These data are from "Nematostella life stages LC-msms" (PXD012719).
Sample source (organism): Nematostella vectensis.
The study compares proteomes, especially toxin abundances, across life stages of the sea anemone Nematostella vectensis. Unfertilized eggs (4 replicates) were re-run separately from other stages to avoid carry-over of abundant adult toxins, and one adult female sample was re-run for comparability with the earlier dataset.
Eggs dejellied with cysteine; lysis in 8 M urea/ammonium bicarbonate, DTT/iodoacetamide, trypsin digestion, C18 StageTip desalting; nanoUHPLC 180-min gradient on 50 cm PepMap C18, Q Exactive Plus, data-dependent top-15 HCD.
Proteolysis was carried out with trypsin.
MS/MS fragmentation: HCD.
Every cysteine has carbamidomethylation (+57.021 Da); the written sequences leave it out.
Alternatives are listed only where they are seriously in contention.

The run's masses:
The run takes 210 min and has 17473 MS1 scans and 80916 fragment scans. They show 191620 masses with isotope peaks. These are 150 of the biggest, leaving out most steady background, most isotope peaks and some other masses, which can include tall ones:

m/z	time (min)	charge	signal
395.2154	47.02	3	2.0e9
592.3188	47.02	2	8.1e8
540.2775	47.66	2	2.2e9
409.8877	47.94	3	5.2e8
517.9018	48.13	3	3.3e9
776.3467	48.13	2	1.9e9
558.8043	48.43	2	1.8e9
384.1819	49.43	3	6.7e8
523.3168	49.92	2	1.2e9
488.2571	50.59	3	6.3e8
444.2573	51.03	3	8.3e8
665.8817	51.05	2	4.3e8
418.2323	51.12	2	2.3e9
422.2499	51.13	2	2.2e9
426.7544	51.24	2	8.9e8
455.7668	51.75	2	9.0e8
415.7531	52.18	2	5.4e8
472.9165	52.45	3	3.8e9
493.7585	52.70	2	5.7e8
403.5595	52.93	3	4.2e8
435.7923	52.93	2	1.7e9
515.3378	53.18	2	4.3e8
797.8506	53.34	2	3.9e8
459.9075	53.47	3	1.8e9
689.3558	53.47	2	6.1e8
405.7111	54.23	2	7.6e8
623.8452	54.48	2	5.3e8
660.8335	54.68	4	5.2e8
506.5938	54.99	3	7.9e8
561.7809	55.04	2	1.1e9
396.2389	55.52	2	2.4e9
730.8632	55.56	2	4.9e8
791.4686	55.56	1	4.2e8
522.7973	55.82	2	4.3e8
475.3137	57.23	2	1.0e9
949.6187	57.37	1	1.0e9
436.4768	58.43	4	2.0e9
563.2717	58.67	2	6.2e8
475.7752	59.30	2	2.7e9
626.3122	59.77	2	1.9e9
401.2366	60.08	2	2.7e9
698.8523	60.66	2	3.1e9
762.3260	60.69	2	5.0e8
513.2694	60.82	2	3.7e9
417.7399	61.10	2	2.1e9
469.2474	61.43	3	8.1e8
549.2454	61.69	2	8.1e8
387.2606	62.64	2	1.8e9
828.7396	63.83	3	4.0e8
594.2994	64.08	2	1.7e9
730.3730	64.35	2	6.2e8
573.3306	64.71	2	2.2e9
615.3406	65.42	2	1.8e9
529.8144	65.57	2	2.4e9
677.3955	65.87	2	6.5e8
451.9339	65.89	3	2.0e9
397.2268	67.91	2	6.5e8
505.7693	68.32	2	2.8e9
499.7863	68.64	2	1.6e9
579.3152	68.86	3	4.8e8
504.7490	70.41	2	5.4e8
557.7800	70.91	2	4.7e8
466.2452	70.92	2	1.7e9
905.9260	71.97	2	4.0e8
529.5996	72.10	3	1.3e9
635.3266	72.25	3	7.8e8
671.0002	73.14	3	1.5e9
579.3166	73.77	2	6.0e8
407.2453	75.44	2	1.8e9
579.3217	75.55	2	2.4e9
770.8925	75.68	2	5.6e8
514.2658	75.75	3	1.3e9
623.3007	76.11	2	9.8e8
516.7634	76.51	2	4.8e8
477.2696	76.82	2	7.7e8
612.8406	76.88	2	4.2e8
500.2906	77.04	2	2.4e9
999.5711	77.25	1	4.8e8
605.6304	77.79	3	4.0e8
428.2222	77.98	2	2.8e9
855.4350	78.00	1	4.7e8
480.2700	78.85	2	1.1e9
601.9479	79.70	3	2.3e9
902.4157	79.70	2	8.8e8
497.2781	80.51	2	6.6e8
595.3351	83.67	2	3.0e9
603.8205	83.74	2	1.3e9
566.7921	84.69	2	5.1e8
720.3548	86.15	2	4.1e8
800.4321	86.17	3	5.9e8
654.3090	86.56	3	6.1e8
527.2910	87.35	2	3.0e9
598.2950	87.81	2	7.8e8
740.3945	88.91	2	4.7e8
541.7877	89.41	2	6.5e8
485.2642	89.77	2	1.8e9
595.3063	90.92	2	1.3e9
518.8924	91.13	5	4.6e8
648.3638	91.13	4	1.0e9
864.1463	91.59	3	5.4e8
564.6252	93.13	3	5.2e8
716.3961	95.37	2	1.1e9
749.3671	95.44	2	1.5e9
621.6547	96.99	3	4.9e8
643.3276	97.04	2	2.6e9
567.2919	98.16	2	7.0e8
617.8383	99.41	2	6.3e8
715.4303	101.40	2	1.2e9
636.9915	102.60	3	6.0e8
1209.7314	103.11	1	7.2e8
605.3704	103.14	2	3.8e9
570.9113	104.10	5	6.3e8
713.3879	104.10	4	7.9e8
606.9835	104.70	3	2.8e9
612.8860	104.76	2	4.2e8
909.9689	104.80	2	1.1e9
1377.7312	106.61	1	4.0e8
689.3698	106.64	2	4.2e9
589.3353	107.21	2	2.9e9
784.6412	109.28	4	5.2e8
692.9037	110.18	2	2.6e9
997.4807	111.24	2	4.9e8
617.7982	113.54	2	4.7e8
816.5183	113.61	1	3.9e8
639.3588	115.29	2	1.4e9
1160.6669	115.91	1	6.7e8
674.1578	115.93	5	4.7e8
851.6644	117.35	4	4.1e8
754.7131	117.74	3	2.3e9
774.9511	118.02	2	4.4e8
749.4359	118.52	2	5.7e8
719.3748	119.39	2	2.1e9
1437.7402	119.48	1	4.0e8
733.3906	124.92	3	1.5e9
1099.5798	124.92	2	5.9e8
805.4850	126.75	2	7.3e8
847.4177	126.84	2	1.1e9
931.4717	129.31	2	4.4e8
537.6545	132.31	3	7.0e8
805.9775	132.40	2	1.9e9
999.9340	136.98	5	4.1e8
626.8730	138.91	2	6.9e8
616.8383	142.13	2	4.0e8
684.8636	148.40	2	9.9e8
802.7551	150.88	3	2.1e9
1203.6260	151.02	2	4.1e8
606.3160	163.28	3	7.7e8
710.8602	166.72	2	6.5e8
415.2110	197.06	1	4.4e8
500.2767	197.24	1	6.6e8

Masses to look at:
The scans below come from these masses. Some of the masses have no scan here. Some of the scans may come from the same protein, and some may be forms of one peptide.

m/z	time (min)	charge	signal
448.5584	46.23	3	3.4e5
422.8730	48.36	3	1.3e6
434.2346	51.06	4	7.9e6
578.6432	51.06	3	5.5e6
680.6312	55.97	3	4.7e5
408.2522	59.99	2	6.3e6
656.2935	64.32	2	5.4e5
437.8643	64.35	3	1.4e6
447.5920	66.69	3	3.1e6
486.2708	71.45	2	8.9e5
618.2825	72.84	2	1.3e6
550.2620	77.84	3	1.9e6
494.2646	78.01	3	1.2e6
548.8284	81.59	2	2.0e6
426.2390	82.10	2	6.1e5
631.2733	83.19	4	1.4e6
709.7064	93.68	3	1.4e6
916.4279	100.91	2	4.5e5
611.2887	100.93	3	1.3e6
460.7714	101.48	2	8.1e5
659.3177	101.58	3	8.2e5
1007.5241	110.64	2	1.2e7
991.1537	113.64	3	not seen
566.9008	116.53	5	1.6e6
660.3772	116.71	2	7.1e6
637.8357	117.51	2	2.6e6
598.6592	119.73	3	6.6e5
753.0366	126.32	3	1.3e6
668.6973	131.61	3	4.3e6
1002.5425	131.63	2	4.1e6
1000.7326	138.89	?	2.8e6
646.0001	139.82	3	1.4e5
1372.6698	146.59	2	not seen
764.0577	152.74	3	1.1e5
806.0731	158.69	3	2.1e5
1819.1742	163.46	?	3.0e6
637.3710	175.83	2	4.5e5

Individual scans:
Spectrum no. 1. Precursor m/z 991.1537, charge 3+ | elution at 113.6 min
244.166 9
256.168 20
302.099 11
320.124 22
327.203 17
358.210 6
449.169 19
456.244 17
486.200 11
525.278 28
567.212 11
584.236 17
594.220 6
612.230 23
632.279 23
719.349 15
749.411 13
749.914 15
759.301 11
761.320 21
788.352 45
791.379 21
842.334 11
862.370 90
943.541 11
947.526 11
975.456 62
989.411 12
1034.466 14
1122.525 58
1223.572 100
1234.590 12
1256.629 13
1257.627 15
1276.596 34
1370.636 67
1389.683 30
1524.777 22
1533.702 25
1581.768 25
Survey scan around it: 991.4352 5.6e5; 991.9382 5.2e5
Peak labels: 486.20 is internal PCLD | 525.28 is y5 | 719.35 is b6 | 791.38 is y15++ | 1034.47 is b8 | 1223.57 is b21++ | 1276.60 is b10 | 1389.68 is b11 | 1581.77 is y15
Top candidate: RNEYGVWELEIPCLDNGSLSIPHGSK picked at isotope +1
ID confidence: 0.60

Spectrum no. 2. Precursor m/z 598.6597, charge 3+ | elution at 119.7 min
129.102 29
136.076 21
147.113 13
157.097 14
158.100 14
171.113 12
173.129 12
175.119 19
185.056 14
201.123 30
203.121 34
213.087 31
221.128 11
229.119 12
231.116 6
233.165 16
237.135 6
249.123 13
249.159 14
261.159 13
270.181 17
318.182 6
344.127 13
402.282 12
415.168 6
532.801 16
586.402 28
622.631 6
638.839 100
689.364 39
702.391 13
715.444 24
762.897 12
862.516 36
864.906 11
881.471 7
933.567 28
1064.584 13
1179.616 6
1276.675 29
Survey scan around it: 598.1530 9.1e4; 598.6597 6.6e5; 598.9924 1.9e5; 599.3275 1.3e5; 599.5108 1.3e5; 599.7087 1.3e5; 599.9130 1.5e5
Peak labels: 129.10 is a2 | 157.10 is b2 | 171.11 is internal GL | 175.12 is y1 | 213.09 is internal PD | 221.13 is internal FT-CO | 233.17 is internal LF-CO | 249.12 is internal FT | 261.16 is internal LF | 270.18 is b3 | 318.18 is internal GLF | 344.13 is internal PDM | 402.28 is y3 | 415.17 is internal PDMA | 532.80 is y9++ | 586.40 is y5 | 638.84 is y11++ | 689.36 is y12++ | 715.44 is y6 | 762.90 is y13++ | 862.52 is y7 | 1064.58 is y9 | 1179.62 is y10 | 1276.68 is y11
Top candidate: VGLFTPDMAFEAIVKR
ID confidence: 0.99

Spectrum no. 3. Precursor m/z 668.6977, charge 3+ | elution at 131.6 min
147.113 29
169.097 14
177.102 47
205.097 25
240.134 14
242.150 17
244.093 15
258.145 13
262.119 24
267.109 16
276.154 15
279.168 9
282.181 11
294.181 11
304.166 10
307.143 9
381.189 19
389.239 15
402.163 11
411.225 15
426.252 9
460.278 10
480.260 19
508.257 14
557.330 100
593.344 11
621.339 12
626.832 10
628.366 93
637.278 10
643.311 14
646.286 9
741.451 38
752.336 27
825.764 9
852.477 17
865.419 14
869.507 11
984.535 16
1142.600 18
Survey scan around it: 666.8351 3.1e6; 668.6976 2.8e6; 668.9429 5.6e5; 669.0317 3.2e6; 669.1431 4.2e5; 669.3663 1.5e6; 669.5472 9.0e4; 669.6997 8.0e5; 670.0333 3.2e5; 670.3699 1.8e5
Peak labels: 147.11 is y1 | 169.10 is internal AP | 177.10 is a2 | 205.10 is b2 | 240.13 is internal APA | 242.15 is internal LQ | 244.09 is internal DQ | 258.15 is y2-H2O | 262.12 is b3 | 276.15 is y2 | 279.17 is y5++ | 282.18 is internal IAP | 304.17 is internal GFV | 389.24 is y3 | 402.16 is internal QSAD | 411.23 is internal PAIE | 426.25 is y8-H2O++ | 460.28 is y4 | 480.26 is a5 | 508.26 is b5 | 557.33 is y5 | 593.34 is a6 | 621.34 is b6 | 626.83 is y12-H2O++ | 628.37 is y6 | 741.45 is y7 | 852.48 is y8-NH3 | 869.51 is y8 | 984.54 is y9 | 1142.60 is y11
Top candidate: GFGFVLLQSADQIAPAIEK
ID confidence: 0.75

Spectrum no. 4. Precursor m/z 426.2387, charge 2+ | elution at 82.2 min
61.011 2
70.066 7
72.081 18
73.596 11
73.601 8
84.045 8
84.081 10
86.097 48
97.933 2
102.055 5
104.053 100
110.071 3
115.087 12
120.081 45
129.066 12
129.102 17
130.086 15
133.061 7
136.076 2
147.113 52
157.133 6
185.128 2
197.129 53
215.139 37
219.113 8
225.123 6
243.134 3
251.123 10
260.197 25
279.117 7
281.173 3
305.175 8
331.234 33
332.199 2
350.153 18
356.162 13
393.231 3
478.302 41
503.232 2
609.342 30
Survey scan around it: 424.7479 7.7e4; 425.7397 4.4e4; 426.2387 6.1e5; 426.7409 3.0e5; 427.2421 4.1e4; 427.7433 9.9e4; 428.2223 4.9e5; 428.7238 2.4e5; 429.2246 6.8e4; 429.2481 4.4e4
Peak labels: 84.05 is Imm-E-H2O | 84.08 is Imm-K-NH3 | 86.10 is Imm-L/I | 102.06 is a1 | 104.05 is Imm-M | 120.08 is Imm-F | 129.10 is y1-H2O | 130.09 is y1-NH3 | 147.11 is y1 | 157.13 is internal AI-CO | 185.13 is internal AI | 215.14 is a2 | 219.11 is internal FA | 225.12 is b2-H2O | 243.13 is b2 | 251.12 is internal MF-CO | 260.20 is y2 | 279.12 is internal MF | 305.18 is y5++ | 331.23 is y3 | 332.20 is internal FAI | 350.15 is internal MFA | 356.16 is b3-H2O | 478.30 is y4 | 503.23 is b4-H2O | 609.34 is y5
Top candidate: EIMFAIK
ID confidence: 0.99

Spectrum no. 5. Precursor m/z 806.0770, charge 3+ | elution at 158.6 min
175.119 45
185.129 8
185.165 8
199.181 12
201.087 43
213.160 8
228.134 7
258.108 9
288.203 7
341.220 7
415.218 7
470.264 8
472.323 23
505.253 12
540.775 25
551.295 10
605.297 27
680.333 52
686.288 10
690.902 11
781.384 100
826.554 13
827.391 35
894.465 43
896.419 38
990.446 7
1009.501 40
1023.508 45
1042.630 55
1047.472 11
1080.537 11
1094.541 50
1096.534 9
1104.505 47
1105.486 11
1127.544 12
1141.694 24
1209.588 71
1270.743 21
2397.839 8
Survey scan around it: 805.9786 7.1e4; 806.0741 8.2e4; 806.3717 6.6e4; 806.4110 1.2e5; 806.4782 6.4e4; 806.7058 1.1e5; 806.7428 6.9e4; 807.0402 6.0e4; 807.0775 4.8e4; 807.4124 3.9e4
Peak labels: 175.12 is y1 | 185.13 is internal AL | 201.09 is internal AE | 415.22 is internal AELT | 551.30 is y4 | 680.33 is y5 | 781.38 is y6 | 894.47 is y7 | 896.42 is b8 | 1009.50 is b9 | 1023.51 is y8 | 1080.54 is b10 | 1094.54 is y9 | 1209.59 is b11
Top candidate: LPLPEDCALAELAELTENYVR
ID confidence: 0.99

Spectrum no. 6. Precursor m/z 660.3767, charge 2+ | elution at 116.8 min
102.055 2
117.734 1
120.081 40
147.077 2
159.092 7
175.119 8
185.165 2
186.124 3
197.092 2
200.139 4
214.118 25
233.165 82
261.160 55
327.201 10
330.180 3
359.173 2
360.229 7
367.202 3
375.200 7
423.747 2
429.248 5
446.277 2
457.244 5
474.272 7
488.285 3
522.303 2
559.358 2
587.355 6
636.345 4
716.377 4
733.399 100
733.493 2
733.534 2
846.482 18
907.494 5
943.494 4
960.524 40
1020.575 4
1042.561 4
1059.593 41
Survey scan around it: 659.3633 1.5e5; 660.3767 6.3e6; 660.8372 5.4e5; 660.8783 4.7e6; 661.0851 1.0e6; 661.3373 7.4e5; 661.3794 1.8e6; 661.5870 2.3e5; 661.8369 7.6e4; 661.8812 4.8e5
Peak labels: 120.08 is Imm-F | 175.12 is y1 | 186.12 is internal VN-CO | 214.12 is internal VN | 233.17 is a2 | 261.16 is b2 | 327.20 is internal IVN | 359.17 is internal PNF | 360.23 is b3 | 367.20 is y6++ | 423.75 is y7++ | 446.28 is a4 | 457.24 is b4-NH3 | 474.27 is b4 | 522.30 is y4 | 559.36 is a5 | 587.36 is b5 | 636.35 is y5 | 716.38 is y6-NH3 | 733.40 is y6 | 846.48 is y7 | 943.49 is y8-NH3 | 960.52 is y8 | 1042.56 is y9-NH3 | 1059.59 is y9
Top candidate: FIVNLPNFTVR
ID confidence: 0.99

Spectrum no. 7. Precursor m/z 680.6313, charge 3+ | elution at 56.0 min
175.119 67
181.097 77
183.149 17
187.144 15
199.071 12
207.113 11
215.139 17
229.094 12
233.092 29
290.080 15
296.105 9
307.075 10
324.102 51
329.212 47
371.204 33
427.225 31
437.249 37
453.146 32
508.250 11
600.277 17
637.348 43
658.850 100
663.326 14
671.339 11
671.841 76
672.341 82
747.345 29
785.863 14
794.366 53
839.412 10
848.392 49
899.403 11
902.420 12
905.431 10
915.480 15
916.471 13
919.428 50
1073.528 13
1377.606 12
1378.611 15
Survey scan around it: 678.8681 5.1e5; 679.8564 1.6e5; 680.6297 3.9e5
Peak labels: 296.11 is a2 | 324.10 is b2 | 371.20 is y3 | 453.15 is b3 | 600.28 is y5 | 747.35 is y6 | 785.86 is y14-NH3++ | 848.39 is y7 | 919.43 is y8 | 1377.61 is y12 | 1378.61 is y12 isotope
Top candidate: YCEPITNNEATFNDSHK
ID confidence: 0.99

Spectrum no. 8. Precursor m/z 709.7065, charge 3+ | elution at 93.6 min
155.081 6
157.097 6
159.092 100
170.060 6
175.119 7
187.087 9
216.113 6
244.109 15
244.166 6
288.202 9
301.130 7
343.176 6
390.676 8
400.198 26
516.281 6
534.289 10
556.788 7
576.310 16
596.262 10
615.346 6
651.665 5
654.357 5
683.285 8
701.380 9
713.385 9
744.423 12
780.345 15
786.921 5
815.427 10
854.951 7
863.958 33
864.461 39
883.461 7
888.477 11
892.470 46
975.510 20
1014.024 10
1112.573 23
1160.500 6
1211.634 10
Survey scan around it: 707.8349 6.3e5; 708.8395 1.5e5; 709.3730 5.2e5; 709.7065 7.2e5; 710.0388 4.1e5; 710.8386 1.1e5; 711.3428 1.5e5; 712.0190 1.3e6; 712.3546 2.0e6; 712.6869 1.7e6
Peak labels: 155.08 is internal GP | 157.10 is b2 | 159.09 is Imm-W | 216.11 is internal GW-CO | 244.11 is internal GW | 301.13 is internal GWG | 343.18 is b3 | 400.20 is b4 | 516.28 is y5-H2O | 534.29 is y5 | 556.79 is y11++ | 576.31 is b11++ | 615.35 is internal PGFTLV | 654.36 is y13-NH3++ | 713.39 is y14++ | 744.42 is y7 | 786.92 is y15++ | 815.43 is y16++ | 854.95 is y17-H2O++ | 863.96 is y17++ | 864.46 is y17++ isotope | 883.46 is y18-H2O++ | 888.48 is y9 | 892.47 is y18++ | 975.51 is y10 | 1014.02 is y20++ | 1112.57 is y11 | 1211.63 is y12
Top candidate: VGWGPGFTLVHSGSPLGTQTK picked at isotope +1
ID confidence: 0.99

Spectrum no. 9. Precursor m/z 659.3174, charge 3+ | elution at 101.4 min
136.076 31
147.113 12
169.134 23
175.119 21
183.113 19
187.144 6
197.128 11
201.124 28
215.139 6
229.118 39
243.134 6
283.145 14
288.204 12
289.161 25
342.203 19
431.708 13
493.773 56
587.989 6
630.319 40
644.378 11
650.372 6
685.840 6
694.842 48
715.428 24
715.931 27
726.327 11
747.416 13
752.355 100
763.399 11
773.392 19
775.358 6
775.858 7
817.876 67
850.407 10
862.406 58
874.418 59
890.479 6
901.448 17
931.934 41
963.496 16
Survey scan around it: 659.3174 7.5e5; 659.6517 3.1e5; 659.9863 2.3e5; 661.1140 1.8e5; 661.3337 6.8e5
Peak labels: 175.12 is y1 | 201.12 is a2 | 215.14 is internal LE-CO | 229.12 is b2 | 243.13 is internal LE | 289.16 is y2 | 342.20 is b3 | 493.77 is y8++ | 630.32 is y11++ | 644.38 is y5 | 685.84 is y12-H2O++ | 694.84 is y12++ | 752.36 is y13++ | 817.88 is y14++ | 874.42 is y15++ | 931.93 is y16++
Top candidate: LDLMDEGTDARDILENR
ID confidence: 0.99

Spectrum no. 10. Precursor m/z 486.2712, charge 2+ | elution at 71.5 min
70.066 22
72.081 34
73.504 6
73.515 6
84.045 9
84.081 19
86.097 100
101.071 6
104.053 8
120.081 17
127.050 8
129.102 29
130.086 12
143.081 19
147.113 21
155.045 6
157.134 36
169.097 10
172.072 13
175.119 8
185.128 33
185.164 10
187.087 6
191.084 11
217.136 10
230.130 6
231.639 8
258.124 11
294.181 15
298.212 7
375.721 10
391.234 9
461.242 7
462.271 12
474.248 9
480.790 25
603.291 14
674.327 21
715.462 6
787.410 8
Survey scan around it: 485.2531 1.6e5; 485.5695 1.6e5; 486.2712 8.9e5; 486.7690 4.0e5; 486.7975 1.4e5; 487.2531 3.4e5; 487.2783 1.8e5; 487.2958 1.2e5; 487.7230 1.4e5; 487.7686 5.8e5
Peak labels: 70.07 is Imm-P | 84.05 is Imm-E-H2O | 86.10 is Imm-L/I | 104.05 is Imm-M | 157.13 is a2 | 169.10 is internal AP | 175.12 is y1 | 185.13 is b2 | 298.21 is b3 | 474.25 is y4 | 603.29 is y5 | 674.33 is y6 | 787.41 is y7
Top candidate: ALLAEMAPR
ID confidence: 0.99

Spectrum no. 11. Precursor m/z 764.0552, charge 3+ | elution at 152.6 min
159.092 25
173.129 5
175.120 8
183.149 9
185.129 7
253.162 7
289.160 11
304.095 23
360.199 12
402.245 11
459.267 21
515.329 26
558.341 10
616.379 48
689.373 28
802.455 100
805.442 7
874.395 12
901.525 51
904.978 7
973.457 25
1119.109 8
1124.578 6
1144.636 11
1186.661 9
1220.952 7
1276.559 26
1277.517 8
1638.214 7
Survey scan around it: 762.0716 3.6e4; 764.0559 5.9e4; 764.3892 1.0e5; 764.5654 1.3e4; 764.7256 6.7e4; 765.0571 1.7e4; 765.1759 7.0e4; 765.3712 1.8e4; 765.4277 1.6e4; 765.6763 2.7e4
Peak labels: 159.09 is Imm-W | 173.13 is a2 | 175.12 is y1 | 289.16 is y2 | 304.10 is internal MGD | 402.25 is y3 | 515.33 is y4 | 616.38 is y5 | 802.46 is y6 | 874.40 is b7 | 901.53 is y7 | 973.46 is b8 | 1186.66 is y10 | 1276.56 is b11
Top candidate: SLKDEDWVMGDIVWTLINR
ID confidence: 0.99

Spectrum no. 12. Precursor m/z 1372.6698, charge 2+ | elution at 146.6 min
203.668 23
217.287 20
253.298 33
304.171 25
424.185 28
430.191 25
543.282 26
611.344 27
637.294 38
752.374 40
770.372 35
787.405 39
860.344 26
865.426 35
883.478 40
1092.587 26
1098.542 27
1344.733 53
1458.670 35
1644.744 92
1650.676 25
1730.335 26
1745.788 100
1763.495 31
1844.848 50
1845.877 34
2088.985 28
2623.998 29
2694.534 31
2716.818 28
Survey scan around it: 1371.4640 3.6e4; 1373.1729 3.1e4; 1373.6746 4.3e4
Peak labels: 430.19 is b4 | 543.28 is b5 | 752.37 is y6 | 770.37 is b7-NH3 | 787.41 is b7 | 1098.54 is y9 | 1458.67 is y13 | 1644.74 is y15 | 1745.79 is y16 | 1844.85 is y17 | 1845.88 is b18 | 2088.99 is y19
Top candidate: LSDNLLMLVTGESGDTAQFAEYIEK
ID confidence: 0.90

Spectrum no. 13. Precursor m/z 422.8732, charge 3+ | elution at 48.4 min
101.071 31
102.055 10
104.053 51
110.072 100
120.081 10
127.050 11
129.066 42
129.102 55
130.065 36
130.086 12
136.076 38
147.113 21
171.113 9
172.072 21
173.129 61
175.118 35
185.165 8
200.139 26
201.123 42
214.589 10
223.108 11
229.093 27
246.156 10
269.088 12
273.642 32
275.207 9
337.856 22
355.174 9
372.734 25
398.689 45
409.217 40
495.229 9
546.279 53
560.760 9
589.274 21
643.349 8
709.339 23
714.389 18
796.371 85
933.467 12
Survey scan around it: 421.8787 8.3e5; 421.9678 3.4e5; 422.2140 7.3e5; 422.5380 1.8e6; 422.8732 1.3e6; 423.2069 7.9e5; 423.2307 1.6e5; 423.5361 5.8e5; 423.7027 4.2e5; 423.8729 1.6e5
Peak labels: 101.07 is a2 | 110.07 is Imm-H | 129.07 is b2 | 136.08 is Imm-Y | 172.07 is internal GN | 173.13 is internal IS-CO | 175.12 is y1 | 201.12 is internal IS | 229.09 is internal NN | 246.16 is y2 | 273.64 is y4++ | 355.17 is y5++ | 398.69 is y6++ | 409.22 is y3 | 546.28 is y4 | 560.76 is y9-NH3++ | 589.27 is y10-NH3++ | 709.34 is y5 | 796.37 is y6
Top candidate: AGNNISYHYAR picked at isotope +1
ID confidence: 0.99

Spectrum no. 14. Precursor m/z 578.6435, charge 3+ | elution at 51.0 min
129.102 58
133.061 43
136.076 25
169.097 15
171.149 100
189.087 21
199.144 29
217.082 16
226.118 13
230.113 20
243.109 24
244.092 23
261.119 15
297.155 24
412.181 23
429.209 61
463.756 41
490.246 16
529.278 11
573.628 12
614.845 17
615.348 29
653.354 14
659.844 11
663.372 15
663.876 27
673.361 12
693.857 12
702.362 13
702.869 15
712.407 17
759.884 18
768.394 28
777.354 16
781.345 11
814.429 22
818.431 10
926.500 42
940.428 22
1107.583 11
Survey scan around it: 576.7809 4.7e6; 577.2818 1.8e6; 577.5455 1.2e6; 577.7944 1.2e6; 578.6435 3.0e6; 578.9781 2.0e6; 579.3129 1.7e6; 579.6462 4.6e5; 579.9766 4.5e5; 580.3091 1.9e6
Peak labels: 133.06 is y1 | 169.10 is internal PA | 171.15 is a2 | 199.14 is b2 | 243.11 is y2-H2O | 244.09 is y2-NH3 | 261.12 is y2 | 297.16 is internal PAQ | 412.18 is y4-NH3 | 429.21 is y4 | 490.25 is b9++ | 702.36 is y13-NH3++ | 702.87 is y13-NH3++ isotope | 759.88 is y14-NH3++ | 768.39 is y14++
Top candidate: VVDKDGIHDVKVPAQN
ID confidence: 0.90

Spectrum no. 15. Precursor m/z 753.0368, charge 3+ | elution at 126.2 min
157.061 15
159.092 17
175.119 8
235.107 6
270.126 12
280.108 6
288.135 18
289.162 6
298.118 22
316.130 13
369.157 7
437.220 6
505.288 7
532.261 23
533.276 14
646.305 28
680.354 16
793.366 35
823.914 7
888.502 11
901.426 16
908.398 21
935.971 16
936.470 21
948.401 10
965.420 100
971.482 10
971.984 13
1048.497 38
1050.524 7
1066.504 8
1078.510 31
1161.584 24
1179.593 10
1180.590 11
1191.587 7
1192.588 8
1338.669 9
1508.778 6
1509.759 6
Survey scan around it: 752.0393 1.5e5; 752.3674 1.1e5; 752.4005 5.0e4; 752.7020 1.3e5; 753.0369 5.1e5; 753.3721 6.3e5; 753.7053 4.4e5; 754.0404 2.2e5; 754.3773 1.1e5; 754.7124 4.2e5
Peak labels: 159.09 is Imm-W | 175.12 is y1 | 288.14 is a2 | 289.16 is y2 | 298.12 is b2-H2O | 316.13 is b2 | 369.16 is b3-H2O | 532.26 is y4 | 646.31 is y5 | 793.37 is y6 | 901.43 is b9-H2O | 908.40 is y7 | 935.97 is y17++ | 936.47 is y17++ isotope | 948.40 is y8-NH3 | 965.42 is y8 | 971.48 is y18++ | 971.98 is y18++ isotope | 1048.50 is b10-H2O | 1066.50 is b10 | 1078.51 is y9 | 1161.58 is b11-H2O | 1179.59 is b11 | 1180.59 is b11 isotope | 1191.59 is y10 | 1192.59 is y10 isotope | 1338.67 is y11 | 1508.78 is y13
Top candidate: EWAPGAHGLFLIGDFNGWNR
ID confidence: 0.99

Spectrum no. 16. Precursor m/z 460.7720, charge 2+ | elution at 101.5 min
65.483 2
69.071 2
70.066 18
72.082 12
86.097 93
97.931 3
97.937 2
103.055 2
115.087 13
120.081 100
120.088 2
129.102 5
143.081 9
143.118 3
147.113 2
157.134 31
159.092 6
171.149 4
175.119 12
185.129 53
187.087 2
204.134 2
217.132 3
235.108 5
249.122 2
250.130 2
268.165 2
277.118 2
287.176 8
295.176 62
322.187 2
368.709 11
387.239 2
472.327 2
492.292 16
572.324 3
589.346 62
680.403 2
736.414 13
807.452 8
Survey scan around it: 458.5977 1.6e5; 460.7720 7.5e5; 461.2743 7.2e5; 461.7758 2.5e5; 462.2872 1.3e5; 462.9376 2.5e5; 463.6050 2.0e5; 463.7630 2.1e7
Peak labels: 70.07 is Imm-P | 86.10 is Imm-L/I | 120.08 is Imm-F | 157.13 is a2 | 175.12 is y1 | 185.13 is b2 | 268.17 is internal PGI | 295.18 is y5++ | 322.19 is y2 | 368.71 is y6++ | 492.29 is y4 | 572.32 is y5-NH3 | 589.35 is y5 | 736.41 is y6 | 807.45 is y7
Top candidate: IAFPGIFR
ID confidence: 0.99

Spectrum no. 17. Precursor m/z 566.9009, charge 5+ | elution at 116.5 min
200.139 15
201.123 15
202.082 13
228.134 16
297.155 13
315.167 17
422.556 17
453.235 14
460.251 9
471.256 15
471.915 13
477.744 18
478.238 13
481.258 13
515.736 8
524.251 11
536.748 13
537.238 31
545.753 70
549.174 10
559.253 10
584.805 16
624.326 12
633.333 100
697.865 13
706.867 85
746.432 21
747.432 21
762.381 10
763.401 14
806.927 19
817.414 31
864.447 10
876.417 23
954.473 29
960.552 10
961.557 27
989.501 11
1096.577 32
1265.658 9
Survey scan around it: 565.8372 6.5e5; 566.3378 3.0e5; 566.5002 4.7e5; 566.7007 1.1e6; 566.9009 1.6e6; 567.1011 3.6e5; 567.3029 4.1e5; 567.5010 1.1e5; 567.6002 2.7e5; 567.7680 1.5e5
Peak labels: 200.14 is internal NL-CO | 201.12 is internal SI | 202.08 is internal NS | 228.13 is internal NL | 315.17 is y5-NH3++ | 422.56 is y11+++ | 471.26 is b4 | 477.74 is y8++ | 584.81 is y10++ | 624.33 is y11-H2O++ | 633.33 is y11++ | 697.87 is y12-H2O++ | 706.87 is y12++ | 762.38 is b6 | 763.40 is y13++ | 806.93 is y14++ | 817.41 is y7 | 876.42 is b7 | 954.47 is y8 | 989.50 is b8 | 1265.66 is y11
Top candidate: DKNLYQNIINSIFPTIHGNDEVKR picked at isotope +2
ID confidence: 0.80
Competing matches: DKNLYQNIIN(+0.98)SIFPTIHGNDEVKR picked at isotope +1 [0.10]
The 1 Da shift has two readings: isotope or deamidation.

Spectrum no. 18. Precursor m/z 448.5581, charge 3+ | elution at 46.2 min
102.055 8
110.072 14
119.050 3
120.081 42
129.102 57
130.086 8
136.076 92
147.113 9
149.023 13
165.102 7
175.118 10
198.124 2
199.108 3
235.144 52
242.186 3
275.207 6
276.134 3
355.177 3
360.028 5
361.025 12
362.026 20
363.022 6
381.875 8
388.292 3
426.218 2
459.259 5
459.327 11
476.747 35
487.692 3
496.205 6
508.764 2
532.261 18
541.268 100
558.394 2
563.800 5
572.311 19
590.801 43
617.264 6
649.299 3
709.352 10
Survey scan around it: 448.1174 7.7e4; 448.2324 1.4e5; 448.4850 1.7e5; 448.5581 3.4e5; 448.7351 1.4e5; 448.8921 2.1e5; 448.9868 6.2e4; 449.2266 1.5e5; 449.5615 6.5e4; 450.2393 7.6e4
Peak labels: 102.06 is Imm-E | 110.07 is Imm-H | 136.08 is Imm-Y | 175.12 is y1 | 235.14 is a2 | 355.18 is y5++ | 426.22 is y3 | 476.75 is y7++ | 532.26 is y8-H2O++ | 541.27 is y8++ | 590.80 is y9++ | 709.35 is y5
Top candidate: YVESRPWHNR
ID confidence: 0.99

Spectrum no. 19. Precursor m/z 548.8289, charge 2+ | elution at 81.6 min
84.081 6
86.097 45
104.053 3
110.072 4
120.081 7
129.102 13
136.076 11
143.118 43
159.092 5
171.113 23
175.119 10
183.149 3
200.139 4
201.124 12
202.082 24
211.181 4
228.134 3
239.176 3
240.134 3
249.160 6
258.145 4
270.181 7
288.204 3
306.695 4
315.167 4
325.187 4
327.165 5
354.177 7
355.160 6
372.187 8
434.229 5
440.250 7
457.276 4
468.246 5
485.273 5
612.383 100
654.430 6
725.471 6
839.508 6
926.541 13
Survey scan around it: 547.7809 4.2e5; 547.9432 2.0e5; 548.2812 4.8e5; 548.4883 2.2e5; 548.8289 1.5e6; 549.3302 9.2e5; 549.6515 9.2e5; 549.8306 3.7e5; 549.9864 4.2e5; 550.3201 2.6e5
Peak labels: 86.10 is Imm-L/I | 143.12 is a2 | 171.11 is b2 | 175.12 is y1 | 200.14 is internal NI-CO | 201.12 is internal IS | 202.08 is internal SN | 228.13 is internal NI | 240.13 is b3-H2O | 258.15 is b3 | 288.20 is y2 | 306.70 is y5++ | 315.17 is internal ISN | 325.19 is internal NIP | 354.18 is b4-H2O | 355.16 is b4-NH3 | 372.19 is b4 | 457.28 is a5 | 468.25 is b5-NH3 | 485.27 is b5 | 612.38 is y5 | 725.47 is y6 | 839.51 is y7 | 926.54 is y8
Top candidate: GISNIPINLR
ID confidence: 0.99

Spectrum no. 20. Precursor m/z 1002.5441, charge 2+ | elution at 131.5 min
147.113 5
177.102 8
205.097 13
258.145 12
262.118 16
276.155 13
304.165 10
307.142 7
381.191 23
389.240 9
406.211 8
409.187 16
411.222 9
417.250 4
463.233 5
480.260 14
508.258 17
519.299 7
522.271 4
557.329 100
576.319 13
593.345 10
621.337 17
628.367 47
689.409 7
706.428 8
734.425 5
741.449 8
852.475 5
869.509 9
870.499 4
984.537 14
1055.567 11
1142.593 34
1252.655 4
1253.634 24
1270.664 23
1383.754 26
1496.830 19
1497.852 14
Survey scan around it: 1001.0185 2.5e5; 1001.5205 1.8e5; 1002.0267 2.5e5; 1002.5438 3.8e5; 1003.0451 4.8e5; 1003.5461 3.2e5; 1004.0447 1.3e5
Peak labels: 147.11 is y1 | 177.10 is a2 | 205.10 is b2 | 258.15 is y2-H2O | 262.12 is b3 | 276.16 is y2 | 304.17 is internal GFV | 381.19 is a4 | 389.24 is y3 | 409.19 is b4 | 411.22 is internal PAIE | 417.25 is internal GFVL | 480.26 is a5 | 508.26 is b5 | 557.33 is y5 | 593.35 is a6 | 621.34 is b6 | 628.37 is y6 | 706.43 is a7 | 734.43 is b7 | 741.45 is y7 | 852.48 is y8-NH3 | 869.51 is y8 | 984.54 is y9 | 1055.57 is y10 | 1252.66 is y12-H2O | 1253.63 is y12-NH3 | 1270.66 is y12 | 1383.75 is y13 | 1496.83 is y14
Top candidate: GFGFVLLQSADQIAPAIEK
ID confidence: 0.75

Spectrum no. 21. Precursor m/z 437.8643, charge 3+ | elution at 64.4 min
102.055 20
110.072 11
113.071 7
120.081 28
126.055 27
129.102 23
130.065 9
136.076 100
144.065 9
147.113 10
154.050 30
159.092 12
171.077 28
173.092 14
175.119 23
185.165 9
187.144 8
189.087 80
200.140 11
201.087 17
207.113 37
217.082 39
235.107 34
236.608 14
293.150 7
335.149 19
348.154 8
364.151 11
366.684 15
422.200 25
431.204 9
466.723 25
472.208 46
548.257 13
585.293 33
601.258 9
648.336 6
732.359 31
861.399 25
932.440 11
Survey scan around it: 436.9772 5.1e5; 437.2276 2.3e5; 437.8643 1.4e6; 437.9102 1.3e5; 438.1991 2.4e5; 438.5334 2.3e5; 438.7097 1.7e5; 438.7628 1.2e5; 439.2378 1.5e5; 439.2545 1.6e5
Peak labels: 102.06 is Imm-E | 110.07 is Imm-H | 120.08 is Imm-F | 136.08 is Imm-Y | 173.09 is internal AE-CO | 175.12 is y1 | 189.09 is a2 | 201.09 is internal AE | 207.11 is internal YA-CO | 217.08 is b2 | 235.11 is internal YA | 236.61 is y3++ | 293.15 is y4++ | 335.15 is y2 | 348.15 is internal AEF | 364.15 is internal EYA | 366.68 is y5++ | 422.20 is y6-H2O++ | 431.20 is y6++ | 466.72 is y7++ | 472.21 is y3 | 548.26 is y8++ | 585.29 is y4 | 732.36 is y5 | 861.40 is y6 | 932.44 is y7
Top candidate: SEYAEFLHCR
ID confidence: 0.99

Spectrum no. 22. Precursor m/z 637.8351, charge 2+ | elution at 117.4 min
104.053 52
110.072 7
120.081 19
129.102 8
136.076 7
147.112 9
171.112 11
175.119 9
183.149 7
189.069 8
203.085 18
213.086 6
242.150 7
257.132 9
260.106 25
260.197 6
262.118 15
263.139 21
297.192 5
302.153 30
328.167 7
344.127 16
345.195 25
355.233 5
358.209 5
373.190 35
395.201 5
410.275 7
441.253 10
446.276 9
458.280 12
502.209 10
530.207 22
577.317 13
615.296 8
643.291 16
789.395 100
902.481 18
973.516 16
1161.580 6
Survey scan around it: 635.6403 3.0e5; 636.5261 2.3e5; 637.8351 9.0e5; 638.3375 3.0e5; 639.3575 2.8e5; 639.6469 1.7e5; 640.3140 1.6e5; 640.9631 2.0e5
Peak labels: 104.05 is Imm-M | 129.10 is y1-H2O | 147.11 is y1 | 171.11 is b2 | 189.07 is internal GM | 203.09 is internal MA | 213.09 is internal PD | 260.11 is internal GMA | 260.20 is y2 | 302.15 is b3 | 344.13 is internal PDM | 345.20 is a4 | 373.19 is b4 | 395.20 is y6++ | 446.28 is y3 | 530.21 is internal PDMW | 577.32 is y4 | 643.29 is internal PDMWI | 789.40 is y6 | 902.48 is y7 | 973.52 is y8 | 1161.58 is y10
Top candidate: LGMAIPDMWIK
ID confidence: 0.99

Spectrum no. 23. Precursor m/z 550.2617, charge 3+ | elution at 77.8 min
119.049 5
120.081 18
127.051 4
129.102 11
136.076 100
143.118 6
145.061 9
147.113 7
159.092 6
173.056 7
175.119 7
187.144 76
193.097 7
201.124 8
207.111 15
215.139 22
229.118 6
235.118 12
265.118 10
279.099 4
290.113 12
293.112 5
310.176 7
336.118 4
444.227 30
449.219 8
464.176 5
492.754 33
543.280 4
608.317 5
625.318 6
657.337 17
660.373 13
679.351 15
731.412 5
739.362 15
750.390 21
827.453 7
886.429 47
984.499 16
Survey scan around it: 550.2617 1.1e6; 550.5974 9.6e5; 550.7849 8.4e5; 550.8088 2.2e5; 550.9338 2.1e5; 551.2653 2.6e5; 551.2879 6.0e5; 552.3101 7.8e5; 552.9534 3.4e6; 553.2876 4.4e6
Peak labels: 120.08 is Imm-F | 136.08 is Imm-Y | 145.06 is a2 | 173.06 is b2 | 175.12 is y1 | 187.14 is internal LT-CO | 201.12 is internal DL-CO | 215.14 is internal LT | 229.12 is internal DL | 235.12 is internal PH | 279.10 is internal YD | 336.12 is b3 | 444.23 is y8++ | 492.75 is y9++ | 543.28 is y10++ | 608.32 is y5 | 657.34 is y12++ | 679.35 is y6 | 750.39 is y7 | 984.50 is y9
Top candidate: N(+0.98)GYDLTPHAAANFTR
ID confidence: 0.95

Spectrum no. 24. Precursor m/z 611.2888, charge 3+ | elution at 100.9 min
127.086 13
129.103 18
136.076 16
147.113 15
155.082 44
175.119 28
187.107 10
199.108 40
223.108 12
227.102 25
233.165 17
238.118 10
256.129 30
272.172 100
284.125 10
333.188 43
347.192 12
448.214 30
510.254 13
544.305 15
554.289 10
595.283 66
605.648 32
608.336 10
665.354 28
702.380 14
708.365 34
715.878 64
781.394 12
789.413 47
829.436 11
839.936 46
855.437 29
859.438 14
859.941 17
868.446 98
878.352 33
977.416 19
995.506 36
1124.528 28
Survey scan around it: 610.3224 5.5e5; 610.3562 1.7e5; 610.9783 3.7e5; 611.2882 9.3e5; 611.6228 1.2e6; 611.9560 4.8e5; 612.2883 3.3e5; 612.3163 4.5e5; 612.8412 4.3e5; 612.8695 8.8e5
Peak labels: 175.12 is y1 | 227.10 is b2-NH3 | 333.19 is y3 | 448.21 is y4 | 595.28 is y5 | 708.37 is y6 | 855.44 is y7 | 878.35 is b7 | 977.42 is b8
Top candidate: KDFDEQDVFLFDTGR
ID confidence: 0.99

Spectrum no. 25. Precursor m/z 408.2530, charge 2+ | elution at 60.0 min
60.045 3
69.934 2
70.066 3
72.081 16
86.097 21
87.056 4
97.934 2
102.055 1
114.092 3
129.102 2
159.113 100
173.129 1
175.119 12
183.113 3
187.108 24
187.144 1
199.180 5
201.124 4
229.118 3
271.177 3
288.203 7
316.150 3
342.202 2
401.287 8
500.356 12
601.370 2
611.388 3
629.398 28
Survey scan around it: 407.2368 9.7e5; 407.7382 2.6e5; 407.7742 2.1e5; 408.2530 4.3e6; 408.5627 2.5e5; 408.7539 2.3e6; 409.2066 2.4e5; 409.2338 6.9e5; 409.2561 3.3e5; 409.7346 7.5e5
Peak labels: 60.05 is a1 | 72.08 is Imm-V | 86.10 is Imm-L/I | 102.06 is Imm-E | 159.11 is a2 | 175.12 is y1 | 187.11 is b2 | 201.12 is internal VE-CO | 229.12 is internal VE | 271.18 is y2-NH3 | 288.20 is y2 | 316.15 is b3 | 342.20 is internal EVI | 401.29 is y3 | 500.36 is y4 | 611.39 is y5-H2O | 629.40 is y5
Top candidate: SVEVILR
ID confidence: 0.99

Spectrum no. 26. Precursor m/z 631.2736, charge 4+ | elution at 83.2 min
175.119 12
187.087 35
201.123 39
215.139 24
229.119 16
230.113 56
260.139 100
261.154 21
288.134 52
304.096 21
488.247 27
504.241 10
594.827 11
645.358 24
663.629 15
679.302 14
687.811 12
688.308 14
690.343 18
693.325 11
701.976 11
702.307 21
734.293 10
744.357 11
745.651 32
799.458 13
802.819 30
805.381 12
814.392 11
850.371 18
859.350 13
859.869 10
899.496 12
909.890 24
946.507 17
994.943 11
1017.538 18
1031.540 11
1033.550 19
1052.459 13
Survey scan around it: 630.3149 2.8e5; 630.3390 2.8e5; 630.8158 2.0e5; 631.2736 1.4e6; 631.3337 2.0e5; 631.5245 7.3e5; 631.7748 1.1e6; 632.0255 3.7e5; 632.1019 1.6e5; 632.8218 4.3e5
Peak labels: 187.09 is y3-NH3++ | 215.14 is internal LT | 260.14 is a2 | 261.15 is y2 | 288.13 is b2 | 304.10 is internal MDG | 504.24 is y4 | 663.63 is y17+++ | 690.34 is y6 | 701.98 is y18+++ | 702.31 is y18+++ isotope | 734.29 is y12++ | 745.65 is y19+++ | 802.82 is y13++ | 850.37 is y7 | 909.89 is y15++ | 994.94 is y17++ | 1052.46 is y18++
Top candidate: TWMDGLTLHDYSDHCSVNENK
ID confidence: 0.99

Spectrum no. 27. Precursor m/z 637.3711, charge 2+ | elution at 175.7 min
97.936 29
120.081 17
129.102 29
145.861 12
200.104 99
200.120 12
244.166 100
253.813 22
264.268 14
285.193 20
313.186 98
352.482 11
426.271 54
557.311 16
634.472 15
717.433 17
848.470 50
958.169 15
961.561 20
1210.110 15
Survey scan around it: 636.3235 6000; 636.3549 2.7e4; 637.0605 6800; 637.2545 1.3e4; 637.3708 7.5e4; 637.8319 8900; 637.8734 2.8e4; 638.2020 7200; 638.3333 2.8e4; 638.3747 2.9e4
Peak labels: 120.08 is Imm-F | 129.10 is y1-H2O | 200.10 is b2 | 244.17 is y2 | 285.19 is a3 | 313.19 is b3 | 426.27 is b4 | 557.31 is b5 | 717.43 is y7 | 848.47 is y8 | 961.56 is y9
Top candidate: (+43.01)-GVLLMLFGGVPK
ID confidence: 0.40

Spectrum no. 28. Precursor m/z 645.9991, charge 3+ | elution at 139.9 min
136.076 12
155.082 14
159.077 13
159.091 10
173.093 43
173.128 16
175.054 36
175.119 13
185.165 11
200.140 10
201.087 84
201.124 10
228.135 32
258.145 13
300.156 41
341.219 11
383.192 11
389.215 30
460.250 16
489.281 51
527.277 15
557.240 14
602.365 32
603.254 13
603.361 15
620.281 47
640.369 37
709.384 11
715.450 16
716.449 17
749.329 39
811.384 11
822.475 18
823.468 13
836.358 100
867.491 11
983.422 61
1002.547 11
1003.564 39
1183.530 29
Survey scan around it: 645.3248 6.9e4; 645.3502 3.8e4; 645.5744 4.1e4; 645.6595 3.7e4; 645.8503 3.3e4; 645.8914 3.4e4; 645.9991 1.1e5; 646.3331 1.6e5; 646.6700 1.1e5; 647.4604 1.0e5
Peak labels: 173.09 is a2 | 173.13 is internal LS-CO | 200.14 is internal IN-CO | 201.09 is b2 | 201.12 is internal LS | 228.14 is internal IN | 258.15 is y2-NH3 | 300.16 is b3 | 341.22 is internal INL | 389.22 is y3 | 460.25 is y4 | 527.28 is b5 | 603.25 is y5-NH3 | 620.28 is y5 | 640.37 is b6 | 749.33 is y6 | 822.48 is b8-H2O | 823.47 is b8-NH3 | 836.36 is y7 | 983.42 is y8 | 1183.53 is y10
Top candidate: AEVINLLSLFSECANQK
ID confidence: 0.99

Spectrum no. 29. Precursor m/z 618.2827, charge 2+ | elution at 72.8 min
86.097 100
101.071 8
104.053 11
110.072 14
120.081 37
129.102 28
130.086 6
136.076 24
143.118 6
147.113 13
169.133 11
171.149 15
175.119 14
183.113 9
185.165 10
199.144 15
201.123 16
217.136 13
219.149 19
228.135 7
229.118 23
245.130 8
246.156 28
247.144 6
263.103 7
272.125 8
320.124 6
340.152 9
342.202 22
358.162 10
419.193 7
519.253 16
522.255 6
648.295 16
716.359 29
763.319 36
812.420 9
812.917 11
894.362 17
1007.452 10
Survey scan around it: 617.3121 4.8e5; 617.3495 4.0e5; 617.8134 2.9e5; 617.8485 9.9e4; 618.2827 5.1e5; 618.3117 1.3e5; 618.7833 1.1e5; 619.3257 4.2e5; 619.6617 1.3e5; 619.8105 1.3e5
Against scan 9, the neutral mass is about 740.38 Da lighter. Recurring here: scan 9's b2, b3 and y1.
Peak labels: 86.10 is Imm-L/I | 104.05 is Imm-M | 175.12 is y1 | 201.12 is a2 | 217.14 is internal LM-CO | 229.12 is b2 | 245.13 is internal LM | 246.16 is y2 | 342.20 is b3 | 519.25 is y5 | 648.30 is y6 | 763.32 is y7 | 894.36 is y8 | 1007.45 is y9
Top candidate: LDLMDEGTDAR
ID confidence: 0.99

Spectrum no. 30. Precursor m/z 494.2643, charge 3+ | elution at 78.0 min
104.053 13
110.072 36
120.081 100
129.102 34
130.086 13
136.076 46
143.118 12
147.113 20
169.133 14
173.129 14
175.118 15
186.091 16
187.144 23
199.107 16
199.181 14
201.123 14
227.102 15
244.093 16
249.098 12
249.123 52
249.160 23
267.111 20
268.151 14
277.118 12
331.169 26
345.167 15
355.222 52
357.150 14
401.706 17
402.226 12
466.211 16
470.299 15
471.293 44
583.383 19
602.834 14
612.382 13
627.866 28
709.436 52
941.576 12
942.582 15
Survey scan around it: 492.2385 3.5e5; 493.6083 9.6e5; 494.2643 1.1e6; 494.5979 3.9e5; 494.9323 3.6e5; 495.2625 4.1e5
Peak labels: nothing assigned
Top candidate: no reliable match

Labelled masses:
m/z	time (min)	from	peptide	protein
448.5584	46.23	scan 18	YVESRPWHNR	1,4-alpha-glucan branching enzyme (A7S1S6)
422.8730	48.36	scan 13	AGNNISYHYAR picked at isotope +1	1,4-alpha-glucan branching enzyme (A7S1S6)
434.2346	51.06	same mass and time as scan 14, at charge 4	VVDKDGIHDVKVPAQN	Proteasome subunit beta (A7STW4)
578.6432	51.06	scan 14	VVDKDGIHDVKVPAQN	Proteasome subunit beta (A7STW4)
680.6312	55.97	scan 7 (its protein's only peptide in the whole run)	YCEPITNNEATFNDSHK	Origin recognition complex subunit 5 (A7SVN7) (rests on one peptide)
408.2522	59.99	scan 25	SVEVILR	DNA replication licensing factor MCM6 (A7SQR1)
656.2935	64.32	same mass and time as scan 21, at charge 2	SEYAEFLHCR	dynamin GTPase (A7SVT4)
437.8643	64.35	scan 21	SEYAEFLHCR	dynamin GTPase (A7SVT4)
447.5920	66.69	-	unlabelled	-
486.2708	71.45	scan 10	ALLAEMAPR	Nuclear pore complex protein Nup98-Nup96 (A7S3D3)
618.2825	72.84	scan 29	LDLMDEGTDAR	dynamin GTPase (A7SVT4)
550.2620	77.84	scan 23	N(+0.98)GYDLTPHAAANFTR	Proteasome subunit beta (A7STW4)
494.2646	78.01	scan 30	unlabelled	-
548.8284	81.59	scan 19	GISNIPINLR	dynamin GTPase (A7SVT4)
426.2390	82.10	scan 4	EIMFAIK	dynamin GTPase (A7SVT4)
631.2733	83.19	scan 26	TWMDGLTLHDYSDHCSVNENK	26S proteasome non-ATPase regulatory subunit 14 (A7RQF7)
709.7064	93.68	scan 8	VGWGPGFTLVHSGSPLGTQTK picked at isotope +1	Nuclear pore complex protein Nup98-Nup96 (A7S3D3)
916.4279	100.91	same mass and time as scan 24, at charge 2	KDFDEQDVFLFDTGR	Gelsolin-like domain-containing protein (A7RGV0)
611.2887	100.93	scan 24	KDFDEQDVFLFDTGR	Gelsolin-like domain-containing protein (A7RGV0)
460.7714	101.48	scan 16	IAFPGIFR	Nuclear pore complex protein Nup98-Nup96 (A7S3D3)
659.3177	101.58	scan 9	LDLMDEGTDARDILENR	dynamin GTPase (A7SVT4)
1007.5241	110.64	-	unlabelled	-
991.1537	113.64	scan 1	RNEYGVWELEIPCLDNGSLSIPHGSK picked at isotope +1 (uncertain)	1,4-alpha-glucan branching enzyme (A7S1S6), if the peptide is right
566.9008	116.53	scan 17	DKNLYQNIINSIFPTIHGNDEVKR picked at isotope +2 (uncertain)	DNA replication licensing factor MCM6 (A7SQR1)
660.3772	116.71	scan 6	FIVNLPNFTVR	Proteasome subunit beta (A7STW4)
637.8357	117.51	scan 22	LGMAIPDMWIK	1,4-alpha-glucan branching enzyme (A7S1S6)
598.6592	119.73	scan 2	VGLFTPDMAFEAIVKR	dynamin GTPase (A7SVT4)
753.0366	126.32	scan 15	EWAPGAHGLFLIGDFNGWNR	a variant or close relative of 1,4-alpha-glucan branching enzyme (A7S1S6)
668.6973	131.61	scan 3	GFGFVLLQSADQIAPAIEK (uncertain)	-
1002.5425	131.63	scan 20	GFGFVLLQSADQIAPAIEK (uncertain)	-
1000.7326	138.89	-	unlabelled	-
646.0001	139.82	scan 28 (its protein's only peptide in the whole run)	AEVINLLSLFSECANQK	EF-hand domain-containing protein (A7SPM7) (rests on one peptide)
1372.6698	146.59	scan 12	LSDNLLMLVTGESGDTAQFAEYIEK	Proteasome subunit beta (A7STW4)
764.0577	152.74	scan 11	SLKDEDWVMGDIVWTLINR	1,4-alpha-glucan branching enzyme (A7S1S6)
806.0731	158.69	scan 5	LPLPEDCALAELAELTENYVR	Nuclear pore complex protein Nup98-Nup96 (A7S3D3)
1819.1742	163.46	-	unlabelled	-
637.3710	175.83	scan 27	(+43.01)-GVLLMLFGGVPK (only a guess)	DNA replication licensing factor MCM6 (A7SQR1), if the peptide is right

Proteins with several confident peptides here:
- Scans 2, 4, 9, 19, 21 and 29: 6 peptides of dynamin GTPase (NEMVEDRAFT_v1g174867, A7SVT4). These scans cover residues 78-87, 114-123, 207-223, 387-393 and 400-415 of its 498 residues.
- Scans 5, 8, 10 and 16: 4 peptides of Nuclear pore complex protein Nup98-Nup96 (NEMVEDRAFT_v1g103213, A7S3D3). These scans cover residues 296-303, 407-427, 939-947 and 1072-1092 of its 1097 residues.
- Scans 6, 12, 14 and 23: 4 peptides of Proteasome subunit beta (NEMVEDRAFT_v1g193516, A7STW4). These scans cover residues 38-62, 71-85 and 171-197 of its 197 residues.
- Scans 11, 13, 15, 18 and 22: 5 peptides of 1,4-alpha-glucan branching enzyme (NEMVEDRAFT_v1g165393, A7S1S6) or of its close relatives. Scan 1 may belong here too.
- Scans 17 and 25: 2 peptides of DNA replication licensing factor MCM6 (NEMVEDRAFT_v1g192492, A7SQR1). These scans cover residues 217-223 and 337-360 of its 821 residues. Scan 27 may belong here too.